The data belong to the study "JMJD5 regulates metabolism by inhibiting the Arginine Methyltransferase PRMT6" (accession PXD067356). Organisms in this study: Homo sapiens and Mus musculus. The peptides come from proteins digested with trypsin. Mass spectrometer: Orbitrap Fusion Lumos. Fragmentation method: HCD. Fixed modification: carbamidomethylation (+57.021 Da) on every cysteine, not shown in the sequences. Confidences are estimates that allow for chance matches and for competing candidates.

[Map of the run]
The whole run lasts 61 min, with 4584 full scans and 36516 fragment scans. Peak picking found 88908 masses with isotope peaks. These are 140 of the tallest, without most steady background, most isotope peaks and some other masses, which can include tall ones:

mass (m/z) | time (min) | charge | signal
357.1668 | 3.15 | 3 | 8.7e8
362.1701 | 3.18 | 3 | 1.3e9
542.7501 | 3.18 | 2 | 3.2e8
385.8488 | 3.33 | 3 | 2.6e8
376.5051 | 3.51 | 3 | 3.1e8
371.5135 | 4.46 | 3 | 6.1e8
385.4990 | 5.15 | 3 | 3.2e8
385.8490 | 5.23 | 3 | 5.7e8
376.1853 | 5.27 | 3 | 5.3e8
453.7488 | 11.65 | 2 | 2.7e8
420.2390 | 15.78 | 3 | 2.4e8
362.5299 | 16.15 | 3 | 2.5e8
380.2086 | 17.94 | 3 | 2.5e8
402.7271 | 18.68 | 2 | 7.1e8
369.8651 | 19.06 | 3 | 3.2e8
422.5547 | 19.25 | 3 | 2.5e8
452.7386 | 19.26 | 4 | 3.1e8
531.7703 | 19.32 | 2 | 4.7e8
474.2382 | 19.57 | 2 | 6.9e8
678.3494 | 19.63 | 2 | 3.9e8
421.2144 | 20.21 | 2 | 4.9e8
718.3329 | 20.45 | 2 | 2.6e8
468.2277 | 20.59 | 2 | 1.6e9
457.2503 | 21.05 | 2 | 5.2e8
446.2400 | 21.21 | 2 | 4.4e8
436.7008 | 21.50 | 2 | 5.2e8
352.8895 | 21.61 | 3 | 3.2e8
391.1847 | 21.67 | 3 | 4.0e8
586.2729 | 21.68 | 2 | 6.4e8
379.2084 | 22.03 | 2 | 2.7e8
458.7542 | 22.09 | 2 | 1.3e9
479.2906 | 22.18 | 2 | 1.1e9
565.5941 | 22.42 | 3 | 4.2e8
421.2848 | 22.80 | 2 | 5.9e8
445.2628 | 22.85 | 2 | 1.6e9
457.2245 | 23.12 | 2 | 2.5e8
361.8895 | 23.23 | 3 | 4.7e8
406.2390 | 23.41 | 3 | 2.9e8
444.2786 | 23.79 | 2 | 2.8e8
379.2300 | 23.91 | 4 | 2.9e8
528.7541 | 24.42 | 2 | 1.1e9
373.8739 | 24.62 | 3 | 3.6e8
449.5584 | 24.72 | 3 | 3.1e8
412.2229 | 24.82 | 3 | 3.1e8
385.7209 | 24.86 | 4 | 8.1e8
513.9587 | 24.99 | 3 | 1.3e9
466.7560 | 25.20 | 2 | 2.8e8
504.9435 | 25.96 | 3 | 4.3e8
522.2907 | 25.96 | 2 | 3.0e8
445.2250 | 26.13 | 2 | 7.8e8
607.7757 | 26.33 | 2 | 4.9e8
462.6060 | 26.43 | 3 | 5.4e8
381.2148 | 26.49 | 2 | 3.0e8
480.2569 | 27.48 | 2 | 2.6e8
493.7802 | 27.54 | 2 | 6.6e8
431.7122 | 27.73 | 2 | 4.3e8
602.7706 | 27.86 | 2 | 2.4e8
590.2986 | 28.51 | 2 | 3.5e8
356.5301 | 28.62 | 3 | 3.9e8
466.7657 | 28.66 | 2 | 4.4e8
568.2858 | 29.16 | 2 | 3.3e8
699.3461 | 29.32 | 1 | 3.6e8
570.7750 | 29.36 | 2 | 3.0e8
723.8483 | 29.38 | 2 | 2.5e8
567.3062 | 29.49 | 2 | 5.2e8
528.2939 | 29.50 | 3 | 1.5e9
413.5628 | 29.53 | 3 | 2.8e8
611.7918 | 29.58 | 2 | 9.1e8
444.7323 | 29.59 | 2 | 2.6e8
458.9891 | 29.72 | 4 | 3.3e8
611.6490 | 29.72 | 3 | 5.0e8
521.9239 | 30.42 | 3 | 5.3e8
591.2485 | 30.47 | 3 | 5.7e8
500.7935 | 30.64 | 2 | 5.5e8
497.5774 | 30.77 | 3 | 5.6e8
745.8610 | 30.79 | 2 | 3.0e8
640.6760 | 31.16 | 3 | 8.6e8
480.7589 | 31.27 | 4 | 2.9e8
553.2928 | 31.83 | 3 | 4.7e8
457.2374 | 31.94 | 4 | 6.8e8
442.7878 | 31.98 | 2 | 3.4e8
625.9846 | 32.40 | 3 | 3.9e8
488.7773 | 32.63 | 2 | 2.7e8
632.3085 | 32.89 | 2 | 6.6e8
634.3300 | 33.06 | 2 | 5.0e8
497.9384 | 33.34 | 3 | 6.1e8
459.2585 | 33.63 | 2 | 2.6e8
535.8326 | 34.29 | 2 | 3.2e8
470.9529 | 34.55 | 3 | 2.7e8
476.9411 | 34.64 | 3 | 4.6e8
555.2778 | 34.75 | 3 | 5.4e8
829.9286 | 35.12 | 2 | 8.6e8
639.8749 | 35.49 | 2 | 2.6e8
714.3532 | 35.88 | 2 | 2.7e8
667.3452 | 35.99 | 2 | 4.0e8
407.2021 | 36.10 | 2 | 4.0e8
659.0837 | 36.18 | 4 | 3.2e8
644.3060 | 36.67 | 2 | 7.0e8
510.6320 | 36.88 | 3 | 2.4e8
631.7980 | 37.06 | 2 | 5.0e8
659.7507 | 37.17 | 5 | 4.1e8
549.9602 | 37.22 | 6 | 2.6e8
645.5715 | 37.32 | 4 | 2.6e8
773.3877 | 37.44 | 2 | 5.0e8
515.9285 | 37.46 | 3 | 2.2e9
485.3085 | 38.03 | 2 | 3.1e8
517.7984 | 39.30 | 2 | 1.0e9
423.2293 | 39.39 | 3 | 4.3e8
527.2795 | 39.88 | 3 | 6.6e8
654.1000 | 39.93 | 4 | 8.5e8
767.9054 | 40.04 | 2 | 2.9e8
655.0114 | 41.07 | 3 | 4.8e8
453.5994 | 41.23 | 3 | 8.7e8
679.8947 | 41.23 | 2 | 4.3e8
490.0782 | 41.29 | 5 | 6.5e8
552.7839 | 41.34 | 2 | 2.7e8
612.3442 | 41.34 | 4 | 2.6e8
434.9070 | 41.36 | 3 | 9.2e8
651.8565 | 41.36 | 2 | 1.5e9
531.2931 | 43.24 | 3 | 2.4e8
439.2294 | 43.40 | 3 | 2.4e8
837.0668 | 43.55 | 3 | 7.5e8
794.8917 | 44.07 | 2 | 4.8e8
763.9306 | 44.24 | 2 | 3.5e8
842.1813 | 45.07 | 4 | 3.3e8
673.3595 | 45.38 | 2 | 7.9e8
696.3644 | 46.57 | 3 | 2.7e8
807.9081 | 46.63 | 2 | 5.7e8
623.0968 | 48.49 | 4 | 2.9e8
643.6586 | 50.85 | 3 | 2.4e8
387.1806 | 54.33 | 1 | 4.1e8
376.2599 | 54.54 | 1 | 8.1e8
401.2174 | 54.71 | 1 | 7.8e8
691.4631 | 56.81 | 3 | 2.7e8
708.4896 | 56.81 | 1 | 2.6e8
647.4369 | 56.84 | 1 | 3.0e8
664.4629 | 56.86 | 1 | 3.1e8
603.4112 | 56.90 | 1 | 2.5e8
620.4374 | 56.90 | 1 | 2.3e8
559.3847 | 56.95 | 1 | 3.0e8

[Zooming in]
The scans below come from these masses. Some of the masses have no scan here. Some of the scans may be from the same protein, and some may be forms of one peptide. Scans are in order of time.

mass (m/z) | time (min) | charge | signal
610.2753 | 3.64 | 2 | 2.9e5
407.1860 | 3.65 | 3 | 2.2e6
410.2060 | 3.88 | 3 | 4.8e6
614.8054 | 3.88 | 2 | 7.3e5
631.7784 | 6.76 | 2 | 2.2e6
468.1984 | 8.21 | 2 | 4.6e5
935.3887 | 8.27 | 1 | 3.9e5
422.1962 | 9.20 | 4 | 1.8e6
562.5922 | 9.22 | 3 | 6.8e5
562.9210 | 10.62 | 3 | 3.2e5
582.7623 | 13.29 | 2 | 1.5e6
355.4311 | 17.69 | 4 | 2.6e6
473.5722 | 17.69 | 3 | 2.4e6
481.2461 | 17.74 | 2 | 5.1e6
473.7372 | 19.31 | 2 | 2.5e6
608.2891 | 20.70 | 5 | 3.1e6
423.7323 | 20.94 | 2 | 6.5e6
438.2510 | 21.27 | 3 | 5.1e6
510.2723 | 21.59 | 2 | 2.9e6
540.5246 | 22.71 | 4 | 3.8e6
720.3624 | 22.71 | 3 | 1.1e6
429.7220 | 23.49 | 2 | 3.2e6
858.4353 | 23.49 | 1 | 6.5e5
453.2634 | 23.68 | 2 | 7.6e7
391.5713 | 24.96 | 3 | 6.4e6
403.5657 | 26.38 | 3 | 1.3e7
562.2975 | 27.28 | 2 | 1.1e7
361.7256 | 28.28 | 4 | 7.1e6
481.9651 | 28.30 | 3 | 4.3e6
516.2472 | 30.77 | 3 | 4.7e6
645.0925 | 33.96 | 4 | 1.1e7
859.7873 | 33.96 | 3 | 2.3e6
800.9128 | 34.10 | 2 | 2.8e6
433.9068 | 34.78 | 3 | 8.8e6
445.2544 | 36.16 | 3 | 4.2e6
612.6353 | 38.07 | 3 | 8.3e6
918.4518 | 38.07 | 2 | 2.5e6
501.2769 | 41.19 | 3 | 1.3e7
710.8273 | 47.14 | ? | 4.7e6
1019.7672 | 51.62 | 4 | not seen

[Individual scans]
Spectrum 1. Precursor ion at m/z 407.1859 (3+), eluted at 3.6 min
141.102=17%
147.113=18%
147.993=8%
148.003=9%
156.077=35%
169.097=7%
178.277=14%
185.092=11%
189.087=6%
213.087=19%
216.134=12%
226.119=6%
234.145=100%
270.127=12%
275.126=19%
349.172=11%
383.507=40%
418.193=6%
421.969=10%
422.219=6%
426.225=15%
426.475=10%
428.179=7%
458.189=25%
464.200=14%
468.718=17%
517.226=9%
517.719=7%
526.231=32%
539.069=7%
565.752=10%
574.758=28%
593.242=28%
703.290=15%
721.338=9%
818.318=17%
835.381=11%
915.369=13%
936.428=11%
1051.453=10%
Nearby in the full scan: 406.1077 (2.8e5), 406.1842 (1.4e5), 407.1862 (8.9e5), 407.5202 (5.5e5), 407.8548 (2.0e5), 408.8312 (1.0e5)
Best candidate: APDTNKEDDSK
Estimated probability: 99%
From: Insulin receptor substrate 4 (IRS4, O14654)
Fragment assignments: 141.102: a2, 147.113: y1, 169.097: b2, 185.092: PD-CO internal, 213.087: PD internal, 216.134: y2-H2O, 234.145: y2, 349.172: y3, 383.507: y10^3, 418.193: y7^2, 428.179: PDTN internal, 464.200: y4, 468.718: y8^2, 517.226: y9-H2O^2, 517.719: y9-NH3^2, 526.231: y9^2, 565.752: y10-H2O^2, 574.758: y10^2, 593.242: y5, 721.338: y6, 835.381: y7, 936.428: y8, 1051.453: y9

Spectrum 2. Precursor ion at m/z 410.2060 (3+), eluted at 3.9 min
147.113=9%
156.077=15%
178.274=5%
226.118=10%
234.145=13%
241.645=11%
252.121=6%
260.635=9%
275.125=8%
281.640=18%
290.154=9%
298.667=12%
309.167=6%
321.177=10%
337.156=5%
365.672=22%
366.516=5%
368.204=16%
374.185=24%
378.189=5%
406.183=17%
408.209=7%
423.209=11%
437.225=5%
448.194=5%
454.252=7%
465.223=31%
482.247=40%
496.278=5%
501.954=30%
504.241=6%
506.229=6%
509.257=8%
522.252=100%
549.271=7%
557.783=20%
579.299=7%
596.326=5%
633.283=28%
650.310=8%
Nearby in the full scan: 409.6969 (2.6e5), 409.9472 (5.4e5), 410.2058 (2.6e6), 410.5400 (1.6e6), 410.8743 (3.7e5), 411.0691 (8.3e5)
Best candidate: NPRNPQGGSSSK
Estimated probability: 99%
From: Insulin receptor substrate 4 (IRS4, O14654)
Fragment assignments: 147.113: y1, 226.118: PQ internal, 234.145: y2, 281.640: b5-NH3^2, 290.154: b5^2, 321.177: y3, 365.672: y8-NH3^2, 368.204: b3, 374.185: y8^2, 408.209: y4, 454.252: a4, 482.247: b4, 504.241: y6-H2O, 509.257: y10^2, 522.252: y6, 549.271: y11-NH3^2, 557.783: y11^2, 579.299: b5, 633.283: y7-NH3, 650.310: y7

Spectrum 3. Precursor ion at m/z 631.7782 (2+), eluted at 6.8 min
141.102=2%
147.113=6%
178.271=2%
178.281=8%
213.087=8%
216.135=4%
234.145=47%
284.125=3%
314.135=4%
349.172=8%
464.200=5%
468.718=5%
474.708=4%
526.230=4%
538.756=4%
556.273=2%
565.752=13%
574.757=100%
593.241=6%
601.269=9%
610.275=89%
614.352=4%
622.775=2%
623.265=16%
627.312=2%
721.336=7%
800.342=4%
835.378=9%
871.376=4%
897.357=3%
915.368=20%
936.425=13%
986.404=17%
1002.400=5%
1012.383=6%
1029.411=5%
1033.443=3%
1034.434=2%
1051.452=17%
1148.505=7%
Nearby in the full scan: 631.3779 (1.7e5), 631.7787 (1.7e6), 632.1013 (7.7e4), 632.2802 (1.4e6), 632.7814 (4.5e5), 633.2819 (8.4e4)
Against scan 1, this peptide measures about 43.01 Da heavier. Shared peaks include that scan's y5, y6, y7, y8, y8^2, y9, y9^2 and y10^2.
Best candidate: (carb)-APDTNKEDDSK
Estimated probability: 85%
Other possibilities: none of these, 15%
From: Insulin receptor substrate 4 (IRS4, O14654)
Fragment assignments: 147.113: y1, 213.087: PD internal, 216.135: y2-H2O, 234.145: y2, 314.135: PDT internal, 349.172: y3, 464.200: y4, 468.718: y8^2, 526.230: y9^2, 556.273: PDTNK internal, 565.752: y10-H2O^2, 574.757: y10^2, 593.241: y5, 622.775: p-H2O^2, 623.265: p-NH3^2, 721.336: y6, 835.378: y7, 897.357: b8-NH3, 936.425: y8, 1012.383: b9-NH3, 1029.411: b9, 1033.443: y9-H2O, 1034.434: y9-NH3, 1051.452: y9, 1148.505: y10

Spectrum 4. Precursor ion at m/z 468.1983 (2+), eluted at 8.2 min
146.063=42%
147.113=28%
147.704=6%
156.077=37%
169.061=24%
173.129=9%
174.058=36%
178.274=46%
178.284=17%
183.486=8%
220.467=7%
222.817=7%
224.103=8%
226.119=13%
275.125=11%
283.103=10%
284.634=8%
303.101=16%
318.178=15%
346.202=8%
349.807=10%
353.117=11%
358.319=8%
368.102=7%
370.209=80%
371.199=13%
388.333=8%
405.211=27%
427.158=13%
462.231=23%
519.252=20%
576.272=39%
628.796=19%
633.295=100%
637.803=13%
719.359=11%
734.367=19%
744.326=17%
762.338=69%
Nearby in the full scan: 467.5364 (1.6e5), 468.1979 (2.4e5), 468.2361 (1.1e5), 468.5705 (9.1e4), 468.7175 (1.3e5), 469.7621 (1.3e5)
Best candidate: (ac)-MEGGGGSGNK
Estimated probability: 99%
From: Mitochondrial import inner membrane translocase subunit Tim23 (TIMM23, O14925)
Fragment assignments: 146.063: a1, 147.113: y1, 174.058: b1, 303.101: b2, 318.178: y3, 405.211: y4, 462.231: y5, 519.252: y6, 576.272: y7, 633.295: y8, 744.326: y9-H2O, 762.338: y9

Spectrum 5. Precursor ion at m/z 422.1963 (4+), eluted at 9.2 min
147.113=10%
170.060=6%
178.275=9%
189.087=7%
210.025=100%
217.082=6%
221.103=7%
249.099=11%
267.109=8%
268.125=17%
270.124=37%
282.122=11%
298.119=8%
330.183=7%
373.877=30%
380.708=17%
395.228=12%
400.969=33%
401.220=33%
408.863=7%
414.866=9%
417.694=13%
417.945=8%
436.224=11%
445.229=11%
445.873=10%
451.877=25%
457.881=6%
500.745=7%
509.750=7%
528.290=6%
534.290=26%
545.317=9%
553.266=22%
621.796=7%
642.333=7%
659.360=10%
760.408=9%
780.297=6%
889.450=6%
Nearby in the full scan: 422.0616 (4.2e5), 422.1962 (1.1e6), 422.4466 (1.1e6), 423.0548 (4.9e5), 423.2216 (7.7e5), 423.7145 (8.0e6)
Best candidate: QWEHSEETNGRGQK
Estimated probability: 99%
From: Centrosome-associated protein 350 (CEP350, Q5VT06)
Fragment assignments: 147.113: y1, 282.122: b4-H2O^2, 298.119: b2-NH3, 330.183: y6^2, 380.708: y7^2, 414.866: y11^3, 417.694: p-H2O^4, 417.945: p-NH3^4, 436.224: y8-H2O^2, 445.229: y8^2, 457.881: y12^3, 500.745: y9-H2O^2, 509.750: y9^2, 528.290: y5-NH3, 545.317: y5, 553.266: y10^2, 621.796: y11^2, 642.333: y6-NH3, 659.360: y6, 760.408: y7, 780.297: b6-NH3, 889.450: y8

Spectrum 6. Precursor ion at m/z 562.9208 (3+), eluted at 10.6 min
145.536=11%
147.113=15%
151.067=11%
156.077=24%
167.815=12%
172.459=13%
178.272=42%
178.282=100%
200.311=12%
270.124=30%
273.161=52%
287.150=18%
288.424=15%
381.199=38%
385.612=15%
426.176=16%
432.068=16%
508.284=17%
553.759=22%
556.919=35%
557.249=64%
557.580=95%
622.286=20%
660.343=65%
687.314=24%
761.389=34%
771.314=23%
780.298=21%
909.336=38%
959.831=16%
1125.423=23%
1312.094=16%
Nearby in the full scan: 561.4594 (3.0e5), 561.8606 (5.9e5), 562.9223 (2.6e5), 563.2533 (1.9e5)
Against scan 5, the neutral mass is about 0.98 Da heavier. The peaks in common include scan 5's y1. Shifted by that mass, divided by the ion's charge: scan 5's y6 to 660.343, y7 to 761.389, y7^2 to 381.199, y10^2 to 553.759, y11^2 to 622.286.
Best candidate: QWEHSEETN(deam)GRGQK
Estimated probability: 85%
Other possibilities: none of these, 15%
From: Centrosome-associated protein 350 (CEP350, Q5VT06)
Fragment assignments: 147.113: y1, 273.161: y5^2, 287.150: a2, 381.199: y7^2, 426.176: b3-H2O, 553.759: y10^2, 556.919: p-H2O^3, 557.249: p-NH3^3, 557.580: p-NH3^3 13C, 622.286: y11^2, 660.343: y6, 761.389: y7, 780.298: b6-NH3, 909.336: b7-NH3

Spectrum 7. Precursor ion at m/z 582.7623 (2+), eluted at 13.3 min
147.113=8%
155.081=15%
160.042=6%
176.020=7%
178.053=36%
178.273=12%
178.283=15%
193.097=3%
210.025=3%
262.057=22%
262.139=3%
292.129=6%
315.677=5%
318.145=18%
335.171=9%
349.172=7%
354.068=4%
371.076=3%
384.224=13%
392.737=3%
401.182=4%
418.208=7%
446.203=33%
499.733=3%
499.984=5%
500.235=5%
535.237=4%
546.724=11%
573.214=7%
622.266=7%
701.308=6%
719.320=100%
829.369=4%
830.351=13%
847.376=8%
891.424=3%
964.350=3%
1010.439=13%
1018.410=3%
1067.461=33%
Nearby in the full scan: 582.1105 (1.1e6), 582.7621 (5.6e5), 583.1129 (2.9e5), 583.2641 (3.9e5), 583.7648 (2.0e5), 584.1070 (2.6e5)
Best candidate: PGYQPSGESDK
Estimated probability: 99%
From: Centrosome-associated protein 350 (CEP350, Q5VT06)
Fragment assignments: 147.113: y1, 155.081: b2, 262.139: y2, 292.129: YQ internal, 318.145: b3, 349.172: y3, 418.208: a4, 446.203: b4, 535.237: y5, 573.214: PSGESD internal, 622.266: y6, 701.308: y7-H2O, 719.320: y7, 829.369: y8-H2O, 830.351: y8-NH3, 847.376: y8, 1010.439: y9, 1018.410: b10, 1067.461: y10

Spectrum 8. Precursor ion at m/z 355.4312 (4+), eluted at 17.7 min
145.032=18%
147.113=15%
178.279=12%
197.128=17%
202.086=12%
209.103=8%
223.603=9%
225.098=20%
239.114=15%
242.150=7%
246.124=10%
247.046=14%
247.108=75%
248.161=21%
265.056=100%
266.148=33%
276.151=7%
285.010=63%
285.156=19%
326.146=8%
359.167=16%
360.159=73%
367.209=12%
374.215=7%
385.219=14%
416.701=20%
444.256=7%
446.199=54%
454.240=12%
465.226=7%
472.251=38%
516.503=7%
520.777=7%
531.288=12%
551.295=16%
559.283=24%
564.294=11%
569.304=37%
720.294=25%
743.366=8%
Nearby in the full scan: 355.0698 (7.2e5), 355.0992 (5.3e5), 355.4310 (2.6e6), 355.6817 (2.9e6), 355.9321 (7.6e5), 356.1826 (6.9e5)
Best candidate: QYSSRDLPSHTK
Estimated probability: 99%
From: Spliceosome-associated protein CWC15 homolog (CWC15, Q9P013)
Fragment assignments: 147.113: y1, 248.161: y2, 276.151: y5-H2O^2, 285.156: y5^2, 326.146: SHT internal, 359.167: SRD internal, 360.159: b6-H2O^2, 367.209: y3-H2O, 385.219: y3, 416.701: b7-H2O^2, 446.199: SSRD internal, 454.240: y4-H2O, 465.226: b8-H2O^2, 472.251: y4, 520.777: y9^2, 551.295: y5-H2O, 564.294: y10^2, 569.304: y5, 720.294: b6-NH3

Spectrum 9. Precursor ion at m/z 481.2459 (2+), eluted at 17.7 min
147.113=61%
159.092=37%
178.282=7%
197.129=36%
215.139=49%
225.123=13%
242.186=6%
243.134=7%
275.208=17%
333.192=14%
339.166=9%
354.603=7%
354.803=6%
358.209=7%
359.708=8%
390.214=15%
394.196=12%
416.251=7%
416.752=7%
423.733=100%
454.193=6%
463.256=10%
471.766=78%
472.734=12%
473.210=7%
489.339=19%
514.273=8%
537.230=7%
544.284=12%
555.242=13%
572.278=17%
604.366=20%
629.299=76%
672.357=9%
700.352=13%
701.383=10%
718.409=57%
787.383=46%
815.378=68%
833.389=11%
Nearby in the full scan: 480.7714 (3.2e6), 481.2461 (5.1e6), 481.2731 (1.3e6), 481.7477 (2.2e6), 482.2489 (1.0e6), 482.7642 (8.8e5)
Best candidate: DSRNVGWK
Estimated probability: 99%
From: Thrombospondin-4 (THBS4, P35443)
Fragment assignments: 147.113: y1, 159.092: imm(W), 333.192: y2, 390.214: y3, 423.733: y7^2, 472.734: p-NH3^2, 473.210: b4, 544.284: a5, 572.278: b5, 629.299: b6, 787.383: a7, 815.378: b7

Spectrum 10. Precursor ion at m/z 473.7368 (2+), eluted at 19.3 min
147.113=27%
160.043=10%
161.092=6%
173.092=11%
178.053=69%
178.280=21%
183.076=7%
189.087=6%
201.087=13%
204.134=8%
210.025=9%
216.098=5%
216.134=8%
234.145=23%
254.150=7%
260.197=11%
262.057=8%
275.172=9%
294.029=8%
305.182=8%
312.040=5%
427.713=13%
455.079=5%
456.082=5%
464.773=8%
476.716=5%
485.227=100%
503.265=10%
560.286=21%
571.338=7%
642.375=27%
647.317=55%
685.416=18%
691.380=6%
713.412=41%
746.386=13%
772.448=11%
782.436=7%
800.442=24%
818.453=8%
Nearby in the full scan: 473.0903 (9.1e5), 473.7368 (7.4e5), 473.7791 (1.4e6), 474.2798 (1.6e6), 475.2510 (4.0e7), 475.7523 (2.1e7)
Best candidate: EAVSGPMAGK
Estimated probability: 99%
From: Uncharacterized protein FLJ45252 (Q6ZSR9)
Fragment assignments: 147.113: y1, 173.092: a2, 183.076: b2-H2O, 201.087: b2, 204.134: y2, 275.172: y3, 503.265: y5, 560.286: y6, 647.317: y7, 746.386: y8

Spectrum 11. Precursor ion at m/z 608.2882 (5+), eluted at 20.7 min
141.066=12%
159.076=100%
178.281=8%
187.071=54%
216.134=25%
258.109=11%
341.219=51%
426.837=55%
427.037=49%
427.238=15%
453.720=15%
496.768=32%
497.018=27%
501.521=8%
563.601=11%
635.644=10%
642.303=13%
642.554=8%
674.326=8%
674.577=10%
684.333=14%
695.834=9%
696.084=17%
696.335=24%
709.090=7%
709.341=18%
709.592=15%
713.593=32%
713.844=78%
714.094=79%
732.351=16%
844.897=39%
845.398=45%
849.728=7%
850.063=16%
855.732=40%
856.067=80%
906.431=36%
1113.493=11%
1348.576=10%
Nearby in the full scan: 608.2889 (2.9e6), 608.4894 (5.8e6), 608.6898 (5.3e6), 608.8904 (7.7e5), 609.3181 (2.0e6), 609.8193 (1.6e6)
Best candidate: DAASKPSGEGSFSKPGDGGSPSKPSDHEPPK
Estimated probability: 90%
From: Insulin receptor substrate 4 (IRS4, O14654)
Fragment assignments: 159.076: a2, 187.071: b2, 258.109: b3, 341.219: y3, 453.720: y8^2, 563.601: y17^3, 684.333: y20^3, 696.335: b8-H2O, 732.351: y22^3, 844.897: y17^2, 845.398: y17^2 13C, 855.732: y26^3, 856.067: y26^3 13C, 906.431: y8

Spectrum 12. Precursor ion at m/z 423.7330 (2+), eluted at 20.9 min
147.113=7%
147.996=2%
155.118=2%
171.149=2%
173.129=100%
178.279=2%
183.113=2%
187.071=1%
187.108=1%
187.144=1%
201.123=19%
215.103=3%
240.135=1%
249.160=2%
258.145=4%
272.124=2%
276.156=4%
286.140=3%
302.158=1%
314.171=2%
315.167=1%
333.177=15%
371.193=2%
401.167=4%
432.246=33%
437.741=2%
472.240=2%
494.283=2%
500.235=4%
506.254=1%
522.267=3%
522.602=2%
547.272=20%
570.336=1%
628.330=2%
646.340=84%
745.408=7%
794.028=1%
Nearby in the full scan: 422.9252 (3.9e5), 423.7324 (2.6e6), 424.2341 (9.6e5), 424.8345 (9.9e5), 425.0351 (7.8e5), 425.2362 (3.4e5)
Best candidate: TVVDVGEK
Estimated probability: 99%
From: Tetratricopeptide repeat protein 7B (TTC7B, Q86TV6)
Fragment assignments: 147.113: y1, 173.129: a2, 183.113: b2-H2O, 187.071: GE internal, 187.108: VD-CO internal, 201.123: b2, 215.103: VD internal, 258.145: y2-H2O, 272.124: DVG internal, 276.156: y2, 286.140: VGE internal, 314.171: VVD internal, 315.167: y3-H2O, 333.177: y3, 371.193: VDVG internal, 401.167: DVGE internal, 432.246: y4, 547.272: y5, 628.330: y6-H2O, 646.340: y6, 745.408: y7

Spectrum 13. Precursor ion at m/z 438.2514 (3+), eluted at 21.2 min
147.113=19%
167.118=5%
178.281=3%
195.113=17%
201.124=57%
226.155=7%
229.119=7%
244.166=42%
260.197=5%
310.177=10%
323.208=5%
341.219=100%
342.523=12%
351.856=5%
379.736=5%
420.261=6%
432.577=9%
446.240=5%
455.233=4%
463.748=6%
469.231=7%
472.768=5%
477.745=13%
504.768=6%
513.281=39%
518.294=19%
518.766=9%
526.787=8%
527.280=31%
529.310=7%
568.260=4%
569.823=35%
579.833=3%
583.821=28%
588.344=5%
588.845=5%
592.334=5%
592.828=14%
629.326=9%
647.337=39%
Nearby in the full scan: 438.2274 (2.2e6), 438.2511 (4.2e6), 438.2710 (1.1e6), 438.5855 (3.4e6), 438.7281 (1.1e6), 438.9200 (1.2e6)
Best candidate: HGHRRYFVLK
Estimated probability: 90%
From: Insulin receptor substrate 4 (IRS4, O14654)
Fragment assignments: 147.113: y1, 260.197: y2, 432.577: p-NH3^3, 469.231: b7-NH3^2, 477.745: b7^2, 518.766: b8-NH3^2, 527.280: b8^2, 579.833: y9-NH3^2, 583.821: b9^2, 588.344: y9^2, 588.845: y9^2 13C

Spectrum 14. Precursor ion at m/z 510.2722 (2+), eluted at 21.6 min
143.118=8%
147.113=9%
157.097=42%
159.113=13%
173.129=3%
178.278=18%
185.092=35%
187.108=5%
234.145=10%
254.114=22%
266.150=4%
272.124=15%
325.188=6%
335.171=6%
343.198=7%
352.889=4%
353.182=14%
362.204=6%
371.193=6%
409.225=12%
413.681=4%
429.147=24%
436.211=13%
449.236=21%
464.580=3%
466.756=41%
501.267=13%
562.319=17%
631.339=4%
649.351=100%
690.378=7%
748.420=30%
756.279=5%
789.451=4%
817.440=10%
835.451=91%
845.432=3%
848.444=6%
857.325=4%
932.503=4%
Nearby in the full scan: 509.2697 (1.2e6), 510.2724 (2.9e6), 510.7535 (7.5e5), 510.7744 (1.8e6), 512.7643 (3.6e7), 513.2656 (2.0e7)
Best candidate: SPSVSLSQSK
Estimated probability: 99%
From: Centrosome-associated protein 350 (CEP350, Q5VT06)
Fragment assignments: 147.113: y1, 157.097: a2, 159.113: SV-CO internal, 185.092: b2, 187.108: SV internal, 234.145: y2, 254.114: b3-H2O, 272.124: b3, 343.198: a4, 353.182: b4-H2O, 362.204: y3, 371.193: b4, 409.225: y8-H2O^2, 449.236: y4, 466.756: y9^2, 501.267: p-H2O^2, 562.319: y5, 631.339: y6-H2O, 649.351: y6, 748.420: y7, 817.440: y8-H2O, 835.451: y8, 932.503: y9

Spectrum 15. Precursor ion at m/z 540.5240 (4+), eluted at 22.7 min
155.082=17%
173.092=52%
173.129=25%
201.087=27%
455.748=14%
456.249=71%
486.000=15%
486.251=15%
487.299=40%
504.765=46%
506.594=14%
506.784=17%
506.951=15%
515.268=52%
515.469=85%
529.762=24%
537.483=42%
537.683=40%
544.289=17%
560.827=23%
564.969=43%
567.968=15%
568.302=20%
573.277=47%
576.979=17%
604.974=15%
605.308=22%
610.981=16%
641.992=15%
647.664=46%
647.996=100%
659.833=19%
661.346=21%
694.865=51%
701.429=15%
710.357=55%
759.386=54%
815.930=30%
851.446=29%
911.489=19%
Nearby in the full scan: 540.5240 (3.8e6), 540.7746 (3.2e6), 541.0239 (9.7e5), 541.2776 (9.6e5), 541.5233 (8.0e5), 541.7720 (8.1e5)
Best candidate: AEQEALESQRQLEETRNK
Estimated probability: 90%
From: Centrosome-associated protein 350 (CEP350, Q5VT06)
Fragment assignments: 173.092: a2, 201.087: b2, 506.594: y12^3, 544.289: y13^3, 567.968: y14^3, 568.302: y14^3 13C, 610.981: y15^3, 694.865: y11^2, 759.386: y12^2, 815.930: y13^2, 851.446: y14^2

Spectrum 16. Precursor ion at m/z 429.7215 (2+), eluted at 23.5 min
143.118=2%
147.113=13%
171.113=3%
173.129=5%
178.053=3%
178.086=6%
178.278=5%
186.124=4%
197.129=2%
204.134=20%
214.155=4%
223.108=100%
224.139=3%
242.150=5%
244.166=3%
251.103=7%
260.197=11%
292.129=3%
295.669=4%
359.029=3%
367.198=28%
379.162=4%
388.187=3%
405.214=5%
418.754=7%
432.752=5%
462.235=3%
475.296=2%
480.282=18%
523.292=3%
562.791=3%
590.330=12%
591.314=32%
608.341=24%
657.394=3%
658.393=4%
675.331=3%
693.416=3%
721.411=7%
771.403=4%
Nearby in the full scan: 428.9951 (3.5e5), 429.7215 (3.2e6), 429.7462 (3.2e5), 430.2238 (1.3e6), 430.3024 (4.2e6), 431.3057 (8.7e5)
Best candidate: SYQLYGK
Estimated probability: 99%
From: Centrosome-associated protein 350 (CEP350, Q5VT06)
Fragment assignments: 147.113: y1, 186.124: y2-H2O, 204.134: y2, 214.155: QL-CO internal, 223.108: a2, 242.150: QL internal, 251.103: b2, 292.129: YQ internal, 367.198: y3, 379.162: b3, 405.214: YQL internal, 462.235: QLYG internal, 480.282: y4, 591.314: y5-NH3, 608.341: y5, 771.403: y6

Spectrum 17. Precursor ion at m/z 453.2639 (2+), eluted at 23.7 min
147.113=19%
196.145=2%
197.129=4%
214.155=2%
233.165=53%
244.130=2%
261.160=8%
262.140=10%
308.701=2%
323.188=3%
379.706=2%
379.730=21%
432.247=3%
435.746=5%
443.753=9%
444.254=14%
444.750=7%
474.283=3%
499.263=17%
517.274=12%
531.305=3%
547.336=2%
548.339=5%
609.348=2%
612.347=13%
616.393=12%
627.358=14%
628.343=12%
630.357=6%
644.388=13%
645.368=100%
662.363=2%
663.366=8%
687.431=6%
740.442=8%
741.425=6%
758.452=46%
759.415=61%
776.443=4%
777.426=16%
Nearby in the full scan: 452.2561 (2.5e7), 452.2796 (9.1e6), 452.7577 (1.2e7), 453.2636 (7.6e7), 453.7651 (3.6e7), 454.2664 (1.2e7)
Best candidate: FLGRGLDK
Estimated probability: 99%
From: Insulin receptor substrate 4 (IRS4, O14654)
Fragment assignments: 147.113: y1, 233.165: a2, 244.130: y2-H2O, 261.160: b2, 262.140: y2, 323.188: y6^2, 379.730: y7^2, 432.247: y4, 444.254: p-H2O^2, 444.750: p-NH3^2, 474.283: b4, 531.305: b5, 616.393: a6, 627.358: b6-NH3, 628.343: y6-NH3, 644.388: b6, 645.368: y6, 740.442: y7-H2O, 741.425: y7-NH3, 758.452: y7, 759.415: b7

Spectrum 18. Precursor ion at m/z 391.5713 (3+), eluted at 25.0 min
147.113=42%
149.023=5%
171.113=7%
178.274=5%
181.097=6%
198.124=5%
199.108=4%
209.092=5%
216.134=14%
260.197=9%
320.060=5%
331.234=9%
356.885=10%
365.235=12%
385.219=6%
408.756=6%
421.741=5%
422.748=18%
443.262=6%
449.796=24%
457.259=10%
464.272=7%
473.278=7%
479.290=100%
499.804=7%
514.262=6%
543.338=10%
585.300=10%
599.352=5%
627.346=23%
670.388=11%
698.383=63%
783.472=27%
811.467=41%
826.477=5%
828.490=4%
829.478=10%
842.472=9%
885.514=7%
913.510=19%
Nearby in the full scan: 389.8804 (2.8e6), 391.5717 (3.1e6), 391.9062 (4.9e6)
Best candidate: SKLDRIEALK
Estimated probability: 99%
From: Centrosome-associated protein 350 (CEP350, Q5VT06)
Fragment assignments: 147.113: y1, 198.124: b2-H2O, 199.108: b2-NH3, 216.134: b2, 260.197: y2, 331.234: y3, 365.235: y6^2, 385.219: LDR internal, 421.741: b7^2, 422.748: y7^2, 457.259: b8^2, 479.290: y8^2, 514.262: DRIE internal, 543.338: y9^2, 826.477: y7-H2O, 842.472: b7, 885.514: a8, 913.510: b8

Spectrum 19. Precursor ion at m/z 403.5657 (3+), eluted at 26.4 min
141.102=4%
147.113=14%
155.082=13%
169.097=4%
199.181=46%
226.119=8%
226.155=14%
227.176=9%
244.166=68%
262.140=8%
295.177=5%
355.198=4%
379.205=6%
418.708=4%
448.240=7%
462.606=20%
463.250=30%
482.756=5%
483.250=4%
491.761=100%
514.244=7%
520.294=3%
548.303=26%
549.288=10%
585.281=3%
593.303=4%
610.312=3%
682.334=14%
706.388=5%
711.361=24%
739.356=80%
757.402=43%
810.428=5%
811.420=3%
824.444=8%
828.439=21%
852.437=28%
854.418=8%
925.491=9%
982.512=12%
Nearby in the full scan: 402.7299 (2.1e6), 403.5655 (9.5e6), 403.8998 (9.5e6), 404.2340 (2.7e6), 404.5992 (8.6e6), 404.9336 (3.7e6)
Best candidate: ILGPAPRMEPK
Estimated probability: 99%
From: Centrosome-associated protein 350 (CEP350, Q5VT06)
Fragment assignments: 141.102: PA-CO internal, 147.113: y1, 155.082: GP internal, 169.097: PA internal, 199.181: a2, 226.119: GPA internal, 226.155: y2-H2O, 227.176: b2, 244.166: y2, 355.198: y3-H2O, 379.205: y6^2, 463.250: y8^2, 482.756: y9-H2O^2, 483.250: y9-NH3^2, 491.761: y9^2, 514.244: PRME internal, 548.303: y10^2, 682.334: PAPRME internal, 757.402: y6, 810.428: y7-H2O, 811.420: y7-NH3, 828.439: y7, 925.491: y8, 982.512: y9

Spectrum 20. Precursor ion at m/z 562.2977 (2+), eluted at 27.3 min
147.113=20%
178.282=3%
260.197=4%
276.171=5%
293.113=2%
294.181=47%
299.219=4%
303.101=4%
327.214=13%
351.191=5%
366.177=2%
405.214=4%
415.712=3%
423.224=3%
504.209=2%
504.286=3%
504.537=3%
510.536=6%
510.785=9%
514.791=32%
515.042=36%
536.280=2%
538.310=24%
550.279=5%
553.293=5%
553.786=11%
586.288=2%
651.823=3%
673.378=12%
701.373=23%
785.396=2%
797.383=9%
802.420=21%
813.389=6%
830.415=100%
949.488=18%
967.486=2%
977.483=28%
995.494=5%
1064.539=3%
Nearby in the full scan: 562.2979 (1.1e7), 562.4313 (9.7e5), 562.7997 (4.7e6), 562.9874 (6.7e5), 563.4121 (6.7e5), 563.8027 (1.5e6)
Best candidate: RGIPNYEFK
Estimated probability: 99%
From: Ubiquitin recognition factor in ER-associated degradation protein 1 (UFD1, Q92890)
Fragment assignments: 147.113: y1, 276.171: y2-H2O, 293.113: YE internal, 294.181: y2, 299.219: a3, 327.214: b3, 351.191: b6^2, 405.214: y3-H2O, 415.712: b7^2, 423.224: y3, 504.209: PNYE internal, 538.310: b5, 553.293: p-H2O^2, 553.786: p-NH3^2, 586.288: y4, 673.378: a6, 701.373: b6, 797.383: y6, 802.420: a7, 813.389: b7-NH3, 830.415: b7, 949.488: a8, 967.486: y8, 977.483: b8

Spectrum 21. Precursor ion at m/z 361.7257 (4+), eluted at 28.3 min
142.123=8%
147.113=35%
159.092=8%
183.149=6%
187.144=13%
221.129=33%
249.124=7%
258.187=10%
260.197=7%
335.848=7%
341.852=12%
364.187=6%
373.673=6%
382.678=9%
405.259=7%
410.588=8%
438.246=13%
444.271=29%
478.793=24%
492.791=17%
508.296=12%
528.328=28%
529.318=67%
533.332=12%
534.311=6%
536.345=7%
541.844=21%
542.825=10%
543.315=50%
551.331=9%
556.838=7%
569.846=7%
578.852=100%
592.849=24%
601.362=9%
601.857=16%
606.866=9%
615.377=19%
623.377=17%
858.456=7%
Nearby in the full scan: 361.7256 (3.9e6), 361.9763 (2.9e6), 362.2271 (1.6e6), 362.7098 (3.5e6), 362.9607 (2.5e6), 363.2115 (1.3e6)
Best candidate: ITFIRNSRPLVK
Estimated probability: 85%
Other possibilities: none of these, 15%
From: Ubiquitin recognition factor in ER-associated degradation protein 1 (UFD1, Q92890)
Fragment assignments: 147.113: y1, 187.144: a2, 410.588: y10^3, 444.271: y11^3, 533.332: y9-NH3^2, 534.311: b9-H2O^2, 541.844: y9^2, 543.315: b9^2, 606.866: y10-NH3^2, 615.377: y10^2

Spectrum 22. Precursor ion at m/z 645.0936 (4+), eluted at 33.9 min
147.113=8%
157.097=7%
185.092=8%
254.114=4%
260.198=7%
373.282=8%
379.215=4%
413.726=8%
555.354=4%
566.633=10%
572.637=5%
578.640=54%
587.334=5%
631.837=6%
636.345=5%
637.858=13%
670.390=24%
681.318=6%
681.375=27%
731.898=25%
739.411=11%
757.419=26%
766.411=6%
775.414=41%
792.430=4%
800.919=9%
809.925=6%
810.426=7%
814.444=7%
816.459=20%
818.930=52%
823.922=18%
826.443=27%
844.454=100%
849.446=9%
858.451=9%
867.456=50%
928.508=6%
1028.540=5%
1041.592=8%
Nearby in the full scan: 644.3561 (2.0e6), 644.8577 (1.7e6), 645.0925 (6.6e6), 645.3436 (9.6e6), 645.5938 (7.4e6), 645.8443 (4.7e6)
Best candidate: ALRLTDSSPSSTSTSNSQRLDILK
Estimated probability: 99%
From: Centrosome-associated protein 350 (CEP350, Q5VT06)
Fragment assignments: 147.113: y1, 157.097: SP-CO internal, 185.092: SP internal, 260.198: y2, 373.282: y3, 379.215: b7^2, 413.726: b8-H2O^2, 578.640: y16^3, 587.334: y10^2, 637.858: y11^2, 670.390: b6, 681.375: y12^2, 731.898: y13^2, 739.411: b7-H2O, 757.419: b7, 766.411: y14-H2O^2, 775.414: y14^2, 809.925: y15-H2O^2, 810.426: y15-H2O^2 13C, 816.459: a8, 818.930: y15^2, 826.443: b8-H2O, 844.454: b8, 858.451: y16-H2O^2, 867.456: y16^2, 1028.540: b10

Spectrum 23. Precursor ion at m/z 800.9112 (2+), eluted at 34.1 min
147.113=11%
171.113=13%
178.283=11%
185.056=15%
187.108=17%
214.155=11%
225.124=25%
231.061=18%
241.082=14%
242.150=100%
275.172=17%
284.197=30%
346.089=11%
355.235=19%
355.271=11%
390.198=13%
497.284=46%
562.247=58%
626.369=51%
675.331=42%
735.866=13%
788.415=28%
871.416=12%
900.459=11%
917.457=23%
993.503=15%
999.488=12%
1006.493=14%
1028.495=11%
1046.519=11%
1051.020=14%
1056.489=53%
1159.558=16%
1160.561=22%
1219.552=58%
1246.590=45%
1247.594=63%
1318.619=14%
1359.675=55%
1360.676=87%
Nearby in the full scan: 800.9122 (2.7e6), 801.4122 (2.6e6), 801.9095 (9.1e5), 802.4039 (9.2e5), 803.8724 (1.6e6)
Best candidate: IQLSNQELLGDDQK
Estimated probability: 99%
From: Centrosome-associated protein 350 (CEP350, Q5VT06)
Fragment assignments: 147.113: y1, 171.113: LG internal, 214.155: a2, 225.124: b2-NH3, 231.061: DD internal, 242.150: b2, 275.172: y2, 284.197: LLG internal, 355.235: b3, 390.198: y3, 562.247: y5, 675.331: y6, 788.415: y7, 917.457: y8, 1028.495: y9-NH3, 1159.558: y10, 1160.561: y10 13C, 1246.590: y11, 1247.594: y11 13C, 1359.675: y12, 1360.676: y12 13C

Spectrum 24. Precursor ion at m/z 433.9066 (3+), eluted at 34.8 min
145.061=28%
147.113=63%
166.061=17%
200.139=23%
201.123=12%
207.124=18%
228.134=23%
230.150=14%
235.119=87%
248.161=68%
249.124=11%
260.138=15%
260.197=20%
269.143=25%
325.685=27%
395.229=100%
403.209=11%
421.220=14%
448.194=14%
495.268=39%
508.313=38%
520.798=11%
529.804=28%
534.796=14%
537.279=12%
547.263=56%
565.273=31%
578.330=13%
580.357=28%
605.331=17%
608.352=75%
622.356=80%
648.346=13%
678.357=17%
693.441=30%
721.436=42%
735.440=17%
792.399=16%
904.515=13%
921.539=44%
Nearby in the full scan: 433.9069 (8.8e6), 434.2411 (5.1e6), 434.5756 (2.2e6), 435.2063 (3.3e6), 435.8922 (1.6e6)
Best candidate: GSPHSVINIFTK
Estimated probability: 99%
From: Centrosome-associated protein 350 (CEP350, Q5VT06)
Fragment assignments: 145.061: b2, 147.113: y1, 200.139: IN-CO internal, 207.124: PH-CO internal, 228.134: IN internal, 230.150: y2-H2O, 235.119: PH internal, 248.161: y2, 249.124: FT internal, 395.229: y3, 421.220: PHSV internal, 448.194: b5-H2O, 508.313: y4, 520.798: y9-H2O^2, 529.804: y9^2, 537.279: a6, 547.263: b6-H2O, 565.273: b6, 578.330: y10^2, 605.331: y5-NH3, 622.356: y5, 648.346: PHSVIN internal, 678.357: b7, 735.440: y6, 792.399: b8, 904.515: y8-NH3, 921.539: y8

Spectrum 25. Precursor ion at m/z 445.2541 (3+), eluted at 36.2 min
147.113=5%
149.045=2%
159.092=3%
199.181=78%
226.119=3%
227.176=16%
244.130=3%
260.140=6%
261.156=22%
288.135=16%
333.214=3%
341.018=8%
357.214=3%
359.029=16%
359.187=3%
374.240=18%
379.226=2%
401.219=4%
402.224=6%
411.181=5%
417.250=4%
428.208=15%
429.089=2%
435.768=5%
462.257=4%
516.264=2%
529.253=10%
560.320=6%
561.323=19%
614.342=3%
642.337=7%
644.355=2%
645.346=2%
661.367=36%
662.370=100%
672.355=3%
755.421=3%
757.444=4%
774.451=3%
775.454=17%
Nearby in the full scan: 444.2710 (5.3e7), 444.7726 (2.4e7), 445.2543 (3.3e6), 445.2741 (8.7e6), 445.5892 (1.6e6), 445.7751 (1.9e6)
Best candidate: ENFRILVESVK
Estimated probability: 90%
From: Pleckstrin homology domain-containing family A member 7 (PLEKHA7, Q6IQ23)
Fragment assignments: 147.113: y1, 333.214: y3, 462.257: y4, 529.253: b4-H2O, 561.323: y5, 642.337: b5-H2O, 755.421: b6-H2O
Probably co-isolated: LITWLNK/2 at m/z 444.27, with 227.176: b2, 261.156: y2, 374.240: y3, 560.320: y4, 661.367: y5, 774.451: y6

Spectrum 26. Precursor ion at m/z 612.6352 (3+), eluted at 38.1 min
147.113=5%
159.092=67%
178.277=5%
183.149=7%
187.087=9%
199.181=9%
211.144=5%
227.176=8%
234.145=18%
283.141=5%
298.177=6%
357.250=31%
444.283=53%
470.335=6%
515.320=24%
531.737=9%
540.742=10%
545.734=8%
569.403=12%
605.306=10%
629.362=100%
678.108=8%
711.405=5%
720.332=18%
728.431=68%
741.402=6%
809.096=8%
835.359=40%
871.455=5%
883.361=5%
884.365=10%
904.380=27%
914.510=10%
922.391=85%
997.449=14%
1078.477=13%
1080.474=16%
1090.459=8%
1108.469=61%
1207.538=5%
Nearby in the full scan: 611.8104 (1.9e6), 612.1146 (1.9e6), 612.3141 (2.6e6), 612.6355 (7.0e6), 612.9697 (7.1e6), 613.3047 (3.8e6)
Best candidate: DGRYLDDSWVNAPISK
Estimated probability: 99%
From: Centrosome-associated protein 350 (CEP350, Q5VT06)
Fragment assignments: 147.113: y1, 159.092: imm(W), 183.149: PI-CO internal, 211.144: PI internal, 234.145: y2, 283.141: NAP internal, 298.177: PIS internal, 444.283: y4, 515.320: y5, 545.734: b9-H2O^2, 605.306: b5, 629.362: y6, 711.405: y7-NH3, 720.332: b6, 728.431: y7, 835.359: b7, 904.380: b8-H2O, 914.510: y8, 922.391: b8, 1080.474: a9, 1090.459: b9-H2O, 1108.469: b9, 1207.538: b10

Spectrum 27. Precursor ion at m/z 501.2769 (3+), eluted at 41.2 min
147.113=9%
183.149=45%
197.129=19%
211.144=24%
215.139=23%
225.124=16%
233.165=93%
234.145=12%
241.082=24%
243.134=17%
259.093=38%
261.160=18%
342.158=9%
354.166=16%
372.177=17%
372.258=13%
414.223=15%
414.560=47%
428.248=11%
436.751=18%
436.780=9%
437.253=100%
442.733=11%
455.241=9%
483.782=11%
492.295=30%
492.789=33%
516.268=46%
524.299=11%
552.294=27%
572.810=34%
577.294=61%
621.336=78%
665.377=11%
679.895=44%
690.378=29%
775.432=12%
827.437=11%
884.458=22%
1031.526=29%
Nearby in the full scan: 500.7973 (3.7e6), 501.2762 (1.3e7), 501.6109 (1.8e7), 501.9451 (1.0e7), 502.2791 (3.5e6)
Best candidate: FLPLFGHIGGTQSK
Estimated probability: 99%
From: Centrosome-associated protein 350 (CEP350, Q5VT06)
Fragment assignments: 147.113: y1, 183.149: LP-CO internal, 211.144: LP internal, 233.165: a2, 234.145: y2, 261.160: b2, 342.158: FGH internal, 414.223: y8^2, 414.560: y12^3, 442.733: y9^2, 455.241: LFGH internal, 516.268: y10^2, 552.294: PLFGH internal, 572.810: y11^2, 577.294: y6, 621.336: y12^2, 665.377: PLFGHI internal, 690.378: y7, 827.437: y8, 884.458: y9, 1031.526: y10

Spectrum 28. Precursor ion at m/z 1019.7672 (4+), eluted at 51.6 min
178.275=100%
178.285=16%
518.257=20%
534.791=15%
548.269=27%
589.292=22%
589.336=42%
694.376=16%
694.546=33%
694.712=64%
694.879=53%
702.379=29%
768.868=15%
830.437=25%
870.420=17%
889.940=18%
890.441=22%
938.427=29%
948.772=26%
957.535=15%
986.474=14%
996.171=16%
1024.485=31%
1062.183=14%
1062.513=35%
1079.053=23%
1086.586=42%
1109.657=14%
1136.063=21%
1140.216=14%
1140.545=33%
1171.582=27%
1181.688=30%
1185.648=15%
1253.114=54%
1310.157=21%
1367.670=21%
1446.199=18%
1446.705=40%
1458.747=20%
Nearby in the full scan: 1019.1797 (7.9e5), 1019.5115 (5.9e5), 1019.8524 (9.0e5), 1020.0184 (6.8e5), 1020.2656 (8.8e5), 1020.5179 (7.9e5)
Best candidate: KLEAFPLGTEVGTDIYADDETVRNLQEQLQLANQEK
Estimated probability: 90%
From: Sodium channel and clathrin linker 1 (SCLT1, Q96NL6)
Fragment assignments: 518.257: y4, 534.791: b10-H2O^2, 589.292: y5, 589.336: b5, 702.379: y6, 830.437: y7, 957.535: b9, 1086.586: b10, 1136.063: y19^2, 1171.582: y20^2, 1185.648: b11, 1253.114: y21^2, 1446.199: y25^2, 1446.705: y25^2 13C, 1458.747: b14

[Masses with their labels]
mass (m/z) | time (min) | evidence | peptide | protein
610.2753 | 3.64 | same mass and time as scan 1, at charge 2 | APDTNKEDDSK | IRS4
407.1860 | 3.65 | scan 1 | APDTNKEDDSK | IRS4
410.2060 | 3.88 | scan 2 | NPRNPQGGSSSK | IRS4
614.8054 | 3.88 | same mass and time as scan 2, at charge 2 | NPRNPQGGSSSK | IRS4
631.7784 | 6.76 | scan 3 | (carb)-APDTNKEDDSK | IRS4
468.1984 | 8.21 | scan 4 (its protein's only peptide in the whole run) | (ac)-MEGGGGSGNK | TIMM23 (rests on one peptide)
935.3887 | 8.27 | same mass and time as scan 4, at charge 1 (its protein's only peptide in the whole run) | (ac)-MEGGGGSGNK | TIMM23 (rests on one peptide)
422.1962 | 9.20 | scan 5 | QWEHSEETNGRGQK | CEP350
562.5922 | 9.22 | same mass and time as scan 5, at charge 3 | QWEHSEETNGRGQK | CEP350
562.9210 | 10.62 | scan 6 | QWEHSEETN(deam)GRGQK | CEP350
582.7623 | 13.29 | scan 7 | PGYQPSGESDK | CEP350
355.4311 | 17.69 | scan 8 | QYSSRDLPSHTK | CWC15
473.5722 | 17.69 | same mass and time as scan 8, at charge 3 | QYSSRDLPSHTK | CWC15
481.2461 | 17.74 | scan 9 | DSRNVGWK | THBS4
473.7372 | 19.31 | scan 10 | EAVSGPMAGK | Uncharacterized protein FLJ45252 (Q6ZSR9)
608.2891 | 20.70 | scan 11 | DAASKPSGEGSFSKPGDGGSPSKPSDHEPPK | IRS4
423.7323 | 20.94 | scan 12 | TVVDVGEK | TTC7B
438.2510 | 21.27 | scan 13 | HGHRRYFVLK | IRS4
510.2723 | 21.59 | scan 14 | SPSVSLSQSK | CEP350
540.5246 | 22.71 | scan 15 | AEQEALESQRQLEETRNK | CEP350
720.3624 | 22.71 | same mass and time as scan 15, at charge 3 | AEQEALESQRQLEETRNK | CEP350
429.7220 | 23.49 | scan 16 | SYQLYGK | CEP350
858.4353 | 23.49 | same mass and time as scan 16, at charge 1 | SYQLYGK | CEP350
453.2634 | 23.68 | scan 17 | FLGRGLDK | IRS4
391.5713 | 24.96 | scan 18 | SKLDRIEALK | CEP350
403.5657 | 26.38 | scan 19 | ILGPAPRMEPK | CEP350
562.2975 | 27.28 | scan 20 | RGIPNYEFK | UFD1
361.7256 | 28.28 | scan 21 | ITFIRNSRPLVK | UFD1
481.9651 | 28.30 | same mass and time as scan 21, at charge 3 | ITFIRNSRPLVK | UFD1
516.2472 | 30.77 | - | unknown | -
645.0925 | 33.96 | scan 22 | ALRLTDSSPSSTSTSNSQRLDILK | CEP350
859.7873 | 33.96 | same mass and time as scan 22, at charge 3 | ALRLTDSSPSSTSTSNSQRLDILK | CEP350
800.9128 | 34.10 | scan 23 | IQLSNQELLGDDQK | CEP350
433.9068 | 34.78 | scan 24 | GSPHSVINIFTK | CEP350
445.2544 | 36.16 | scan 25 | ENFRILVESVK | PLEKHA7
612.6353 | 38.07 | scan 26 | DGRYLDDSWVNAPISK | CEP350
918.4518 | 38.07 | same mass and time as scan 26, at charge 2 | DGRYLDDSWVNAPISK | CEP350
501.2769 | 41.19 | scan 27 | FLPLFGHIGGTQSK | CEP350
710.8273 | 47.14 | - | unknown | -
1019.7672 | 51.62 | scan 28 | KLEAFPLGTEVGTDIYADDETVRNLQEQLQLANQEK | SCLT1

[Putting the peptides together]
- Scans 1, 2, 3, 11, 13 and 17: 5 peptides of Insulin receptor substrate 4 (IRS4, O14654). These scans cover residues 90-99, 761-771, 792-803, 836-843 and 853-883 of its 1257 residues.
- Scans 5, 6, 7, 14, 15, 16, 18, 19, 22, 23, 24, 26 and 27: 12 peptides of Centrosome-associated protein 350 (CEP350, Q5VT06). These scans cover residues 79-94, 251-274, 292-305, 436-446, 687-697, 820-829, 1038-1051, 1060-1078, 1387-1404, 1502-1511 and 2781-2794 of its 3117 residues.
- Scans 20 and 21: 2 peptides of Ubiquitin recognition factor in ER-associated degradation protein 1 (UFD1, Q92890). These scans cover residues 256-264 and 268-279 of its 307 residues.